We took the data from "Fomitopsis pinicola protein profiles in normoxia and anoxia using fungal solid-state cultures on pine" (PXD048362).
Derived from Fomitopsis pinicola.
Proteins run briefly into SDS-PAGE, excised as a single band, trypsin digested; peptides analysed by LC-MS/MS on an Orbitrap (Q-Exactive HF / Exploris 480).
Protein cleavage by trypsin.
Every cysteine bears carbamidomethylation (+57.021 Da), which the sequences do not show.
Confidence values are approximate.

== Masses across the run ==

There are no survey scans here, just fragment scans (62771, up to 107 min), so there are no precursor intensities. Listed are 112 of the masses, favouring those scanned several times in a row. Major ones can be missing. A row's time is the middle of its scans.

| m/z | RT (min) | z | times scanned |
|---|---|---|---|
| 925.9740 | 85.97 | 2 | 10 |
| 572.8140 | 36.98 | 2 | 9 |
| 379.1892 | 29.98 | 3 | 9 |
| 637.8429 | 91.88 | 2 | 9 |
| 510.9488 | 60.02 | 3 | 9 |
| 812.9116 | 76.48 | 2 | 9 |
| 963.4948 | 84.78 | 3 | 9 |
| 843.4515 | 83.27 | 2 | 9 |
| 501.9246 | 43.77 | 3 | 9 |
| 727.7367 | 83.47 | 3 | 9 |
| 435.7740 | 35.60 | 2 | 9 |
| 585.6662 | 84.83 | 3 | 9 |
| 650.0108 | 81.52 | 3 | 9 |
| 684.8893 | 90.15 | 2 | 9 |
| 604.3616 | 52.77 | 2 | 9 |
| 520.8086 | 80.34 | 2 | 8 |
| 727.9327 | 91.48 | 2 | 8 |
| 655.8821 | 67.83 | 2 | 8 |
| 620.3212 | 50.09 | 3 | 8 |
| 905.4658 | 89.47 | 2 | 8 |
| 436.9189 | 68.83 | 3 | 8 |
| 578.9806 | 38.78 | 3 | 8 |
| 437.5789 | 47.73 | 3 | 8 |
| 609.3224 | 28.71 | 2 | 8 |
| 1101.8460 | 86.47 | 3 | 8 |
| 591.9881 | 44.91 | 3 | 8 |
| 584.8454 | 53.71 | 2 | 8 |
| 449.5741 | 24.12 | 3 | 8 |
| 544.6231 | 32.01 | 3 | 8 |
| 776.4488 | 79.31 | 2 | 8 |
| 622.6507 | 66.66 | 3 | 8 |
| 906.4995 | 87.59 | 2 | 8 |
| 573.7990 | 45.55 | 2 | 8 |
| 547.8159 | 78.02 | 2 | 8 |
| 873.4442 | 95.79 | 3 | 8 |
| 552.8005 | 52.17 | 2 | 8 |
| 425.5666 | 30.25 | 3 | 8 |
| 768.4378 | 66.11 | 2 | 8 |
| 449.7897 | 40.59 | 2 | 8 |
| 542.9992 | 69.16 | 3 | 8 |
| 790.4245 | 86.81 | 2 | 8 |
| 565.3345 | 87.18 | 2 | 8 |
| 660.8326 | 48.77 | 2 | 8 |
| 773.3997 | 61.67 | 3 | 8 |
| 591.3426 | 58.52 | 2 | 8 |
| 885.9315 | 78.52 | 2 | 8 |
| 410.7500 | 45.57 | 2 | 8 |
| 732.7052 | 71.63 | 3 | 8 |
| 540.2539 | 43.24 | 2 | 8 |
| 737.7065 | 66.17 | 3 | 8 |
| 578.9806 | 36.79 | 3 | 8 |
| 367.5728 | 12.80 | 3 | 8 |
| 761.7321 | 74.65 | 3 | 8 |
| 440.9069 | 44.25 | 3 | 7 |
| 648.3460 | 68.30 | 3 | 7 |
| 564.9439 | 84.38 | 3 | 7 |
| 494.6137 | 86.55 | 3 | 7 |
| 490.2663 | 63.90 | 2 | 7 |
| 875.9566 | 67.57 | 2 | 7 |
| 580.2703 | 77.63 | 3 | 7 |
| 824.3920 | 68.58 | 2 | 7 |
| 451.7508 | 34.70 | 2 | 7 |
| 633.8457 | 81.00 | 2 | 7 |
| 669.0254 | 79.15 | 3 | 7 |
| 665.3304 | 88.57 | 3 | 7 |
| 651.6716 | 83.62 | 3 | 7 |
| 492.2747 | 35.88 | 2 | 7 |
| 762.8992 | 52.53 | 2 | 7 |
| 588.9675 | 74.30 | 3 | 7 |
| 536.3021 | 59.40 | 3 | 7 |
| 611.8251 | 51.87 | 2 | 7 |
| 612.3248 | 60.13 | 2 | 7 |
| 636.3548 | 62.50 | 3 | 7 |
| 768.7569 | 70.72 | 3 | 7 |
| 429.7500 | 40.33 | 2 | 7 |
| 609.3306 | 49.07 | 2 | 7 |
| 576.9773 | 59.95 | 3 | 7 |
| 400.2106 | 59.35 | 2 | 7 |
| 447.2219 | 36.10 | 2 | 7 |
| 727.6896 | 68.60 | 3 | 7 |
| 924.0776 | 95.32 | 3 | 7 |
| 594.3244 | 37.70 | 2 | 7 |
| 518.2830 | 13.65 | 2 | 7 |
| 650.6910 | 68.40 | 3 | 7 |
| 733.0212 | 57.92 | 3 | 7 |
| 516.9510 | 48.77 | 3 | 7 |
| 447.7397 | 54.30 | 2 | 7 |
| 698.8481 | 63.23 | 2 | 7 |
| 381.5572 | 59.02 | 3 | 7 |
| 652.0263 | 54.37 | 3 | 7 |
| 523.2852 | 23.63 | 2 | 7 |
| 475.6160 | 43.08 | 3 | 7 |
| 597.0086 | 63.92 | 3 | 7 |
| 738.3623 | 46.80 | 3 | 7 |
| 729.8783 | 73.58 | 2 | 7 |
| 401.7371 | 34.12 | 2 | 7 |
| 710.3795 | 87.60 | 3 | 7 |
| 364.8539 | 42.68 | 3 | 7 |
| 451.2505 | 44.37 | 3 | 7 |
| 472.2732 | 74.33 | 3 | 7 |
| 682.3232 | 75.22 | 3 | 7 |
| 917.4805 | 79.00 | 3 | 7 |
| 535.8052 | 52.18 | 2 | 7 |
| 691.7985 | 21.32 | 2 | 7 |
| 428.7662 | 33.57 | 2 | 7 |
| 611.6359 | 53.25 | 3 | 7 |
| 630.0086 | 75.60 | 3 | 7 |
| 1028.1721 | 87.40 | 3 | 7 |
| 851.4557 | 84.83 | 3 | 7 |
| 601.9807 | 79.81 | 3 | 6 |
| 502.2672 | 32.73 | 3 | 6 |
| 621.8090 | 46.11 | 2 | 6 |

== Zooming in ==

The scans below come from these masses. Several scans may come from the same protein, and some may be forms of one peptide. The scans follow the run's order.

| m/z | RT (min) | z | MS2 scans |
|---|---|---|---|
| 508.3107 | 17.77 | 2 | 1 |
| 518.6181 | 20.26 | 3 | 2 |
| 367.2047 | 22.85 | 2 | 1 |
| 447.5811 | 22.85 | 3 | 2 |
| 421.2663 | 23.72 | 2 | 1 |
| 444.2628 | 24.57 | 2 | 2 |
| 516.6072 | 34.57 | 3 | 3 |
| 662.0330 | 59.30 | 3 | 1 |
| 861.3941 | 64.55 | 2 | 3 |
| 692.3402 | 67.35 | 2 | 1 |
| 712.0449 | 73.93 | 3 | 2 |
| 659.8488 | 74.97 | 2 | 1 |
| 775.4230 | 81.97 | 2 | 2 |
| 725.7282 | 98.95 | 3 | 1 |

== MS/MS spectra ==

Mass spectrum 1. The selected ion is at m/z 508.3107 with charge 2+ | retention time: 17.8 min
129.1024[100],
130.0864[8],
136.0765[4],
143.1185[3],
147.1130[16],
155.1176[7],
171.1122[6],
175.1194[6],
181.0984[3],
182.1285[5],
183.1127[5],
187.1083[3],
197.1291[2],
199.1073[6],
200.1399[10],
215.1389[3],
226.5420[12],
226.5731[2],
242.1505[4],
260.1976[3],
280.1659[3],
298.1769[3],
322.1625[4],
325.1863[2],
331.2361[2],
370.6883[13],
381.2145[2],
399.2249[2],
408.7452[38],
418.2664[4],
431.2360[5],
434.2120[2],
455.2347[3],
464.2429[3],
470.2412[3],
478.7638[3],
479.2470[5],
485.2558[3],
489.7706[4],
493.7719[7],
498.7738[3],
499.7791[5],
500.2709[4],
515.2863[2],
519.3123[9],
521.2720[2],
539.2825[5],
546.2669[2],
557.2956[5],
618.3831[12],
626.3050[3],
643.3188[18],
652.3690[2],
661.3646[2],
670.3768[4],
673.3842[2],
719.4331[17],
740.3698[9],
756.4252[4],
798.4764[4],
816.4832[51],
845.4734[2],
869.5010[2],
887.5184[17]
Annotation:
y1	147.1130
y2	260.1976
y3	331.2361
y4	418.2664
y5	519.3123
y6	618.3831
y7	719.4331
y8	816.4832
y8(2+)	408.7452
y9	887.5184
b2	200.1399
b8	756.4252
b9	869.5010
y1-18	129.1024
y1-17	130.0864
y8-18	798.4764
b2-18	182.1285
b2-17	183.1127
b3-17	280.1659
b4-17	381.2145
internal PT-28	171.1122
internal PT-18	181.0984
internal PT	199.1073
internal PTV	298.1769
internal PTVT	399.2249
internal PTVTSA	557.2956
Call: KAPTVTSALK
How sure: 99%
Also possible: none
Protein: D-xylose 1-dehydrogenase (NADP(+), D-xylono-1,5-lactone-forming) (FOMPIDRAFT_153473, S8G5G5, Fomitopsis schrenkii)

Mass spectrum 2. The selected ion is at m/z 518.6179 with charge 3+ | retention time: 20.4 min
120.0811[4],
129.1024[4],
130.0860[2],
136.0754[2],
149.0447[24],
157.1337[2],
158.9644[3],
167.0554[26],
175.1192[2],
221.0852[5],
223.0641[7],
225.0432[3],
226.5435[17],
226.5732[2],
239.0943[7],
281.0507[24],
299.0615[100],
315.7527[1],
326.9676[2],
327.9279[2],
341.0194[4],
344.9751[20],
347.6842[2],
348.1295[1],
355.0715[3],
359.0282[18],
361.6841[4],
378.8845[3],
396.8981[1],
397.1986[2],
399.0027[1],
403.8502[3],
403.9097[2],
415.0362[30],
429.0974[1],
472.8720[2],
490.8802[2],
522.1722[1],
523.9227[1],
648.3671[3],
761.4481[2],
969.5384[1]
Annotation:
y1	175.1192
y6	648.3671
y7	761.4481
y9	969.5384
b7(2+)	361.6841
b8(2+)	397.1986
Call: AGNKDVHAIATTSLR
How sure: 90%
Also possible: none
Protein: D-xylose 1-dehydrogenase (NADP(+), D-xylono-1,5-lactone-forming) (FOMPIDRAFT_153473, S8G5G5, Fomitopsis schrenkii)

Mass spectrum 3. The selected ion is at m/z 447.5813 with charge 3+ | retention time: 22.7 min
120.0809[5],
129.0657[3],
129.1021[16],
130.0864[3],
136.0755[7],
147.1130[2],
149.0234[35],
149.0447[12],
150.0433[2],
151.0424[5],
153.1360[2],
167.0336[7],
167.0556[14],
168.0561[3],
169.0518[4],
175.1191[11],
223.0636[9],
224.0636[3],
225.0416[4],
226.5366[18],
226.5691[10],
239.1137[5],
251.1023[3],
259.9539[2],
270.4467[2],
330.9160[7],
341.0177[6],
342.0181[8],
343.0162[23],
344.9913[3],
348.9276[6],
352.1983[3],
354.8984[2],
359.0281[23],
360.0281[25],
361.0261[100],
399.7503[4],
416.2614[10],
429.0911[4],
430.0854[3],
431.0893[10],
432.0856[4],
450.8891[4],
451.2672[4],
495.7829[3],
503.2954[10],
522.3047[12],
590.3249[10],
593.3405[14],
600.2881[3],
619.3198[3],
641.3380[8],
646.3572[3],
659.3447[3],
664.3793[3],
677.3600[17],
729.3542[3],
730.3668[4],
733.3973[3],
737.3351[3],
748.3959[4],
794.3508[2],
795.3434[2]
Annotation:
y1	175.1191
y4	416.2614
y5	503.2954
y6	590.3249
y7	677.3600
y8	748.3959
b2	239.1137
b3	352.1983
b4	451.2672
b5	522.3047
b6	593.3405
b7	664.3793
y7-18	659.3447
b8-18	733.3973
Call: HTIVAAASSSGLAR
How sure: 99%
Also possible: none
Protein: D-xylose 1-dehydrogenase (NADP(+), D-xylono-1,5-lactone-forming) (FOMPIDRAFT_153473, S8G5G5, Fomitopsis schrenkii)

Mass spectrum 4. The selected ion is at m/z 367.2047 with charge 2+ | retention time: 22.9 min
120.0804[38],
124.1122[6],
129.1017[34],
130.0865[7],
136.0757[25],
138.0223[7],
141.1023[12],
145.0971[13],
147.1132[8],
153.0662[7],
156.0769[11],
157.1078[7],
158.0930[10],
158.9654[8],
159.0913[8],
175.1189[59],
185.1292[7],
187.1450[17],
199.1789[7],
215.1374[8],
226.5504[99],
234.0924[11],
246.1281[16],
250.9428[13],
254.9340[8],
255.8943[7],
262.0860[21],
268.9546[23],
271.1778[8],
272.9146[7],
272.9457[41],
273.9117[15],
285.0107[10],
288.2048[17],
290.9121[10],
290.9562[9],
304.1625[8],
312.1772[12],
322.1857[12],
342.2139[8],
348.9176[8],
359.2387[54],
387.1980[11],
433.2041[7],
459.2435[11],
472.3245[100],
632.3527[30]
Annotation: -
Call: no peptide assigned

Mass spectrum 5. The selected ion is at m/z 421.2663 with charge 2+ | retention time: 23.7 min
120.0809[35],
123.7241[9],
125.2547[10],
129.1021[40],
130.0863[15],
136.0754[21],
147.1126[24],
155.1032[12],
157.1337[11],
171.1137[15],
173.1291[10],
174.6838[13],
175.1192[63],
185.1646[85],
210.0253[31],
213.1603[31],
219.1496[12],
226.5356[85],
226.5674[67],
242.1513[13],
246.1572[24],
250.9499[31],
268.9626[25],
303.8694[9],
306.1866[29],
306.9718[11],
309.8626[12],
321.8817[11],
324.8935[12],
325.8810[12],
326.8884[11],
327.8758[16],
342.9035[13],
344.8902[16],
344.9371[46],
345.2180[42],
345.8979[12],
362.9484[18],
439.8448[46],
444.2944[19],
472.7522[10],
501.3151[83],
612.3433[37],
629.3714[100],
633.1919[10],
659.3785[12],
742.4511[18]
Annotation:
y1	175.1192
y2	246.1572
y3	345.2180
y4	444.2944
y5	501.3151
y6	629.3714
y7	742.4511
b2	213.1603
y6-17	612.3433
a2	185.1646
Call: VLQGVVAR
How sure: 99%
Also possible: none
Protein: EthD domain-containing protein (FOMPIDRAFT_1120275, S8EE78, Fomitopsis schrenkii)

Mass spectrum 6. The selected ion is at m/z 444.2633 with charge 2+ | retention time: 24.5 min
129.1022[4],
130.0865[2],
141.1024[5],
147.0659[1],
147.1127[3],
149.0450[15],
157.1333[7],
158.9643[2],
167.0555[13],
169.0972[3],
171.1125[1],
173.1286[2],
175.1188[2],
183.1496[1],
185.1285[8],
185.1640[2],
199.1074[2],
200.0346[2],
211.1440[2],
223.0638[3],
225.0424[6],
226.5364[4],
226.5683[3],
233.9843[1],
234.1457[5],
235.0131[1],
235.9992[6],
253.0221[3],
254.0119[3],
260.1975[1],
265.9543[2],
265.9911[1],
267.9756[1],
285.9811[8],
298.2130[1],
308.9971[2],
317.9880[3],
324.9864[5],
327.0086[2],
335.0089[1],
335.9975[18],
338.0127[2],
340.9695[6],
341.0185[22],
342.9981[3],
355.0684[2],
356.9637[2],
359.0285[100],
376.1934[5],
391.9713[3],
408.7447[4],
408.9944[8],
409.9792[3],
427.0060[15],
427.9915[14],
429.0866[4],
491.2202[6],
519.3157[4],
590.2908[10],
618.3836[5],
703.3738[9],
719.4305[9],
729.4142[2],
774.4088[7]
Relative to scan 1, this peptide measures about 128.09 Da lighter. Recurring here: scan 1's y1, y2, y5, y6, y7 and y8(2+).
Annotation:
y1	147.1127
y2	260.1975
y5	519.3157
y6	618.3836
y7	719.4305
y8(2+)	408.7447
b2	169.0972
y1-18	129.1022
y1-17	130.0865
a2	141.1024
Call: APTVTSALK
How sure: 90%
Also possible: none
Protein: D-xylose 1-dehydrogenase (NADP(+), D-xylono-1,5-lactone-forming) (FOMPIDRAFT_153473, S8G5G5, Fomitopsis schrenkii)

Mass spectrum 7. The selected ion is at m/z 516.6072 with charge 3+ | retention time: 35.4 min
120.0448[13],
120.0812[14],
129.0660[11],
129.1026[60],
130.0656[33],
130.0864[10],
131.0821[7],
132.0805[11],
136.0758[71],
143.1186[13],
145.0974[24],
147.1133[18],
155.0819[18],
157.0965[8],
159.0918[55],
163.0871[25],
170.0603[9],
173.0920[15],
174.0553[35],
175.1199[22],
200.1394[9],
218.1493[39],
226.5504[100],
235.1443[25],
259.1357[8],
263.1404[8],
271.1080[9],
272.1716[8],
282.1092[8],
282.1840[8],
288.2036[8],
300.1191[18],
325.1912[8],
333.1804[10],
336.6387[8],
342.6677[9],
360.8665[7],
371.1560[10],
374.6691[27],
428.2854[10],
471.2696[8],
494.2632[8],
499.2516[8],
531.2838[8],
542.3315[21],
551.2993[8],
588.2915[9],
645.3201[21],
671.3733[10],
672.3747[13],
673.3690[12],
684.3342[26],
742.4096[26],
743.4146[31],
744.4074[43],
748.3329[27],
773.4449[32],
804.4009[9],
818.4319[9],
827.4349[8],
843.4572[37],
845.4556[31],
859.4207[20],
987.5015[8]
Annotation:
y1	147.1133
y2	218.1493
y3	333.1804
y5(2+)	259.1357
y6	588.2915
y7	645.3201
y9	859.4207
y10	987.5015
y10(2+)	494.2632
b2	173.0920
y1-18	129.1026
y1-17	130.0864
y2-18	200.1394
y5-18	499.2516
b2-18	155.0819
b6-17	672.3747
a2	145.0974
imm. F	120.0812
Call: ATQFLKDVGAPSDAK
How sure: 99%
Also possible: none
Protein: D-xylose 1-dehydrogenase (NADP(+), D-xylono-1,5-lactone-forming) (FOMPIDRAFT_153473, S8G5G5, Fomitopsis schrenkii)
Further peaks fit a co-eluting peptide: WTAEGGPLAK (2+), giving y4 428.2854, y6 542.3315, y7 671.3733, y8 742.4096, y9 843.4572

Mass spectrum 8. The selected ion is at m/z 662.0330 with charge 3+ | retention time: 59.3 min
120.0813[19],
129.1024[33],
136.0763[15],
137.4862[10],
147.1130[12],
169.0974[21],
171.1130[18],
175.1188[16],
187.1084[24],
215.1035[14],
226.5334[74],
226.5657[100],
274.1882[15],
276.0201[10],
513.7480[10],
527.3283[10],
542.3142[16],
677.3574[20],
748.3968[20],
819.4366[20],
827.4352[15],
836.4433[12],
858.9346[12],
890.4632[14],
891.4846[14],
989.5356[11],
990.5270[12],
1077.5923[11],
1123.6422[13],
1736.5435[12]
Relative to scan 3, this peptide measures about 643.36 Da heavier. Recurring here: scan 3's y1, y7 and y8.
Annotation:
y1	175.1188
y7	677.3574
y8	748.3968
y9	819.4366
y10	890.4632
y11	989.5356
b2	215.1035
b10-17	1077.5923
a2	187.1084
Call: DVTSIKHTIVAAASSSGLAR
How sure: 90%
Also possible: none
Protein: D-xylose 1-dehydrogenase (NADP(+), D-xylono-1,5-lactone-forming) (FOMPIDRAFT_153473, S8G5G5, Fomitopsis schrenkii)

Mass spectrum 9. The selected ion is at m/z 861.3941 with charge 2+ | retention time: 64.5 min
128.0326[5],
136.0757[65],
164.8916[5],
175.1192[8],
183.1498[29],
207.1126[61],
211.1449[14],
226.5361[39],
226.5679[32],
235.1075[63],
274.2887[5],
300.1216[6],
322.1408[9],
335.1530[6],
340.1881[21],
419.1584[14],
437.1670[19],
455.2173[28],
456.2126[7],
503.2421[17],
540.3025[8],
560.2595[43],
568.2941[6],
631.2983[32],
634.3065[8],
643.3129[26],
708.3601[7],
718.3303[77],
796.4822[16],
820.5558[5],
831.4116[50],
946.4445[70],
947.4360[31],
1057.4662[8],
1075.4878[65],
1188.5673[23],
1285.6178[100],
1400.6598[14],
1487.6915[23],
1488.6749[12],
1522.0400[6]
Annotation:
y1	175.1192
y2	335.1530
y4	503.2421
y5	560.2595
y6	631.2983
y7	718.3303
y8	831.4116
y9	946.4445
y10	1075.4878
y11	1188.5673
y12	1285.6178
y12(2+)	643.3129
y13	1400.6598
y14	1487.6915
b2	235.1075
b3	322.1408
b4	437.1670
y10-18	1057.4662
y12-18(2+)	634.3065
b4-18	419.1584
a2	207.1126
internal PL-28	183.1498
internal PL	211.1449
internal SDP	300.1216
internal PLE	340.1881
internal DPLE	455.2173
internal PLEDL	568.2941
imm. Y	136.0757
Call: YASDPLEDLSAGPACR
How sure: 99%
Also possible: none
Protein: D-xylose 1-dehydrogenase (NADP(+), D-xylono-1,5-lactone-forming) (FOMPIDRAFT_153473, S8G5G5, Fomitopsis schrenkii)

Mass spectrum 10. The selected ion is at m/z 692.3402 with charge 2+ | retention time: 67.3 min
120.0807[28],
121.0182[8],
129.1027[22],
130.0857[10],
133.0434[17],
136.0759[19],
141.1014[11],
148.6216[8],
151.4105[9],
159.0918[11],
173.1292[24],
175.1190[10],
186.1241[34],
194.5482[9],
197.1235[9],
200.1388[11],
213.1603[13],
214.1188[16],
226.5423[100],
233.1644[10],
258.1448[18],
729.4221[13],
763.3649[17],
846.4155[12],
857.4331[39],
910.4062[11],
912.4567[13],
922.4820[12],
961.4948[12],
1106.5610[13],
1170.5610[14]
Annotation:
y1	175.1190
y7	910.4062
y9	1170.5610
b2	214.1188
y7-64	846.4155
y9-64	1106.5610
a2	186.1241
imm. F	120.0807
imm. W	159.0918
Call: NVFLM(ox)EATWTR
How sure: 90%
Also possible: none
Protein: D-xylose 1-dehydrogenase (NADP(+), D-xylono-1,5-lactone-forming) (FOMPIDRAFT_153473, S8G5G5, Fomitopsis schrenkii)

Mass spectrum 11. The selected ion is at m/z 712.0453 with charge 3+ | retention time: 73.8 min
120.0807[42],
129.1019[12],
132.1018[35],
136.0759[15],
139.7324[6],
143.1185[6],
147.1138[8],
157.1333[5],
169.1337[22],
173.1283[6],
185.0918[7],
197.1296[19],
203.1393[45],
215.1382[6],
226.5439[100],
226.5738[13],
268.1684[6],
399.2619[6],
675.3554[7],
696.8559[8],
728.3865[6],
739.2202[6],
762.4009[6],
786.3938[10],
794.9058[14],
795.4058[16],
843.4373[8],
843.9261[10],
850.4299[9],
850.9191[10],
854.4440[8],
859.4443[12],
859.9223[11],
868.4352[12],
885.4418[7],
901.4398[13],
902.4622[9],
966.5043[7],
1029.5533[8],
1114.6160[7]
Annotation:
y1	132.1018
y2	203.1393
y4	399.2619
y7	762.4009
b6	675.3554
b8	901.4398
b9	1029.5533
b14(2+)	794.9058
b15(2+)	868.4352
b17(2+)	966.5043
b13-18(2+)	728.3865
b14-17(2+)	786.3938
b15-18(2+)	859.4443
b15-17(2+)	859.9223
internal PV-28	169.1337
internal PV	197.1296
imm. F	120.0807
imm. Y	136.0759
b14(2+) 13C	795.4058
Call: QGGLRYPEKIETTDFPVAL
How sure: 90%
Also possible: none
Protein: D-xylose 1-dehydrogenase (NADP(+), D-xylono-1,5-lactone-forming) (FOMPIDRAFT_153473, S8G5G5, Fomitopsis schrenkii)

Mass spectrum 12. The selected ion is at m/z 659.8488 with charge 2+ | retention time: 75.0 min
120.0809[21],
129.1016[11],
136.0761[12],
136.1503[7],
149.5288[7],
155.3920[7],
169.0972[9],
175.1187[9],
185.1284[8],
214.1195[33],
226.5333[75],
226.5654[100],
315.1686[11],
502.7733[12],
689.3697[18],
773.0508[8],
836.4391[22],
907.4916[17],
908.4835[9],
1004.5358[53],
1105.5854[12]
Annotation:
y1	175.1187
y5	689.3697
y6	836.4391
y7	907.4916
y8	1004.5358
y8(2+)	502.7733
y9	1105.5854
b2	214.1195
b3	315.1686
internal PA	169.0972
imm. F	120.0809
Call: VNTPAFLNWTR
How sure: 99%
Also possible: none
Protein: EthD domain-containing protein (FOMPIDRAFT_1120275, S8EE78, Fomitopsis schrenkii)

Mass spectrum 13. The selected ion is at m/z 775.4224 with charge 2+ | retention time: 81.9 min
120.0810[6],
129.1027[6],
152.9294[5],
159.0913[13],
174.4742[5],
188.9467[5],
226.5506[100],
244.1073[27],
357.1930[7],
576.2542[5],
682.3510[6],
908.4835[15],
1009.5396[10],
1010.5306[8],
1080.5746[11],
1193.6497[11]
Annotation:
y9	908.4835
y10	1009.5396
y11	1080.5746
y12	1193.6497
b2	244.1073
b3	357.1930
y1-18	129.1027
imm. F	120.0810
imm. W	159.0913
Call: WGILATGGIAQTFSK
How sure: 90%
Also possible: none
Protein: D-xylose 1-dehydrogenase (NADP(+), D-xylono-1,5-lactone-forming) (FOMPIDRAFT_153473, S8G5G5, Fomitopsis schrenkii)

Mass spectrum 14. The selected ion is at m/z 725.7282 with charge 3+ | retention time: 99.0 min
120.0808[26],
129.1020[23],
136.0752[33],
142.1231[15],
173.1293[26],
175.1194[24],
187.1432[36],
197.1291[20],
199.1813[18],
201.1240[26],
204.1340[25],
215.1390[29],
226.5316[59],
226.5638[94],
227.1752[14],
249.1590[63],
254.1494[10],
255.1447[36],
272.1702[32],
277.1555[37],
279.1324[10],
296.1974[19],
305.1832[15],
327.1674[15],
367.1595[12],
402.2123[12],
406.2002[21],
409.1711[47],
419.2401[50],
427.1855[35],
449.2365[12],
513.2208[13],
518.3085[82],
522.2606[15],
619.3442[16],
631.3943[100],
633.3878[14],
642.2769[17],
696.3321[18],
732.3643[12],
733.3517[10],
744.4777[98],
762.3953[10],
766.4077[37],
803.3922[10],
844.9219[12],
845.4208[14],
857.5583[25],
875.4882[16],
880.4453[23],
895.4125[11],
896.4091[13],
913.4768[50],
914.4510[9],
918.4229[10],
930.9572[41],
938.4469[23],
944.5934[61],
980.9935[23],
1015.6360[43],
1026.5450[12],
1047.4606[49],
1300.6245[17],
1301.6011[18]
Annotation:
y1	175.1194
y2	272.1702
y3	419.2401
y4	518.3085
y5	631.3943
y6	744.4777
y7	857.5583
y8	944.5934
y9	1015.6360
b2	277.1555
b3	406.2002
b7	732.3643
b8	803.3922
b9	918.4229
b10	1047.4606
y2-17	255.1447
y3-17	402.2123
a2	249.1590
internal SI-28	173.1293
internal IL-28	199.1813
internal SI	201.1240
internal IL	227.1752
internal PTGA	327.1674
imm. F	120.0808
imm. Y	136.0752
Call: IYEPTGAADELASILLVFPR
How sure: 99%
Also possible: none
Protein: D-xylose 1-dehydrogenase (NADP(+), D-xylono-1,5-lactone-forming) (FOMPIDRAFT_153473, S8G5G5, Fomitopsis schrenkii)

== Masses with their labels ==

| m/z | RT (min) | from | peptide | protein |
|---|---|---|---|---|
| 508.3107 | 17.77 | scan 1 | KAPTVTSALK | D-xylose 1-dehydrogenase (NADP(+), D-xylono-1,5-lactone-forming) (S8G5G5) |
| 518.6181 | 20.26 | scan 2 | AGNKDVHAIATTSLR | D-xylose 1-dehydrogenase (NADP(+), D-xylono-1,5-lactone-forming) (S8G5G5) |
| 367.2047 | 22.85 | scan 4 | unknown | - |
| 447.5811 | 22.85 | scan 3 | HTIVAAASSSGLAR | D-xylose 1-dehydrogenase (NADP(+), D-xylono-1,5-lactone-forming) (S8G5G5) |
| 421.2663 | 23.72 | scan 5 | VLQGVVAR | EthD domain-containing protein (S8EE78) |
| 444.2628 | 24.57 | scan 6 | APTVTSALK | D-xylose 1-dehydrogenase (NADP(+), D-xylono-1,5-lactone-forming) (S8G5G5) |
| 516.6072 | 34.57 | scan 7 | ATQFLKDVGAPSDAK | D-xylose 1-dehydrogenase (NADP(+), D-xylono-1,5-lactone-forming) (S8G5G5) |
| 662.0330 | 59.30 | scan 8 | DVTSIKHTIVAAASSSGLAR | D-xylose 1-dehydrogenase (NADP(+), D-xylono-1,5-lactone-forming) (S8G5G5) |
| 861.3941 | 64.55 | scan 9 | YASDPLEDLSAGPACR | D-xylose 1-dehydrogenase (NADP(+), D-xylono-1,5-lactone-forming) (S8G5G5) |
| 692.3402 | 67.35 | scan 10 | NVFLM(ox)EATWTR | D-xylose 1-dehydrogenase (NADP(+), D-xylono-1,5-lactone-forming) (S8G5G5) |
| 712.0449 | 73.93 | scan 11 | QGGLRYPEKIETTDFPVAL | D-xylose 1-dehydrogenase (NADP(+), D-xylono-1,5-lactone-forming) (S8G5G5) |
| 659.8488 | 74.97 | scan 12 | VNTPAFLNWTR | EthD domain-containing protein (S8EE78) |
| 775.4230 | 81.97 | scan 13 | WGILATGGIAQTFSK | D-xylose 1-dehydrogenase (NADP(+), D-xylono-1,5-lactone-forming) (S8G5G5) |
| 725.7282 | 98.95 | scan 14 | IYEPTGAADELASILLVFPR | D-xylose 1-dehydrogenase (NADP(+), D-xylono-1,5-lactone-forming) (S8G5G5) |

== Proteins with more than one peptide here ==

- Scans 1, 2, 3, 6, 7, 8, 9, 10, 11, 13 and 14: 11 peptides of D-xylose 1-dehydrogenase (NADP(+), D-xylono-1,5-lactone-forming) (FOMPIDRAFT_153473, S8G5G5, Fomitopsis schrenkii). These scans cover residues 9-23, 33-67, 131-141, 220-280 and 381-399 of its 399 residues.
- Scans 5 and 12: 2 peptides of EthD domain-containing protein (FOMPIDRAFT_1120275, S8EE78, Fomitopsis schrenkii). These scans cover residues 35-45 and 211-218 of its 231 residues.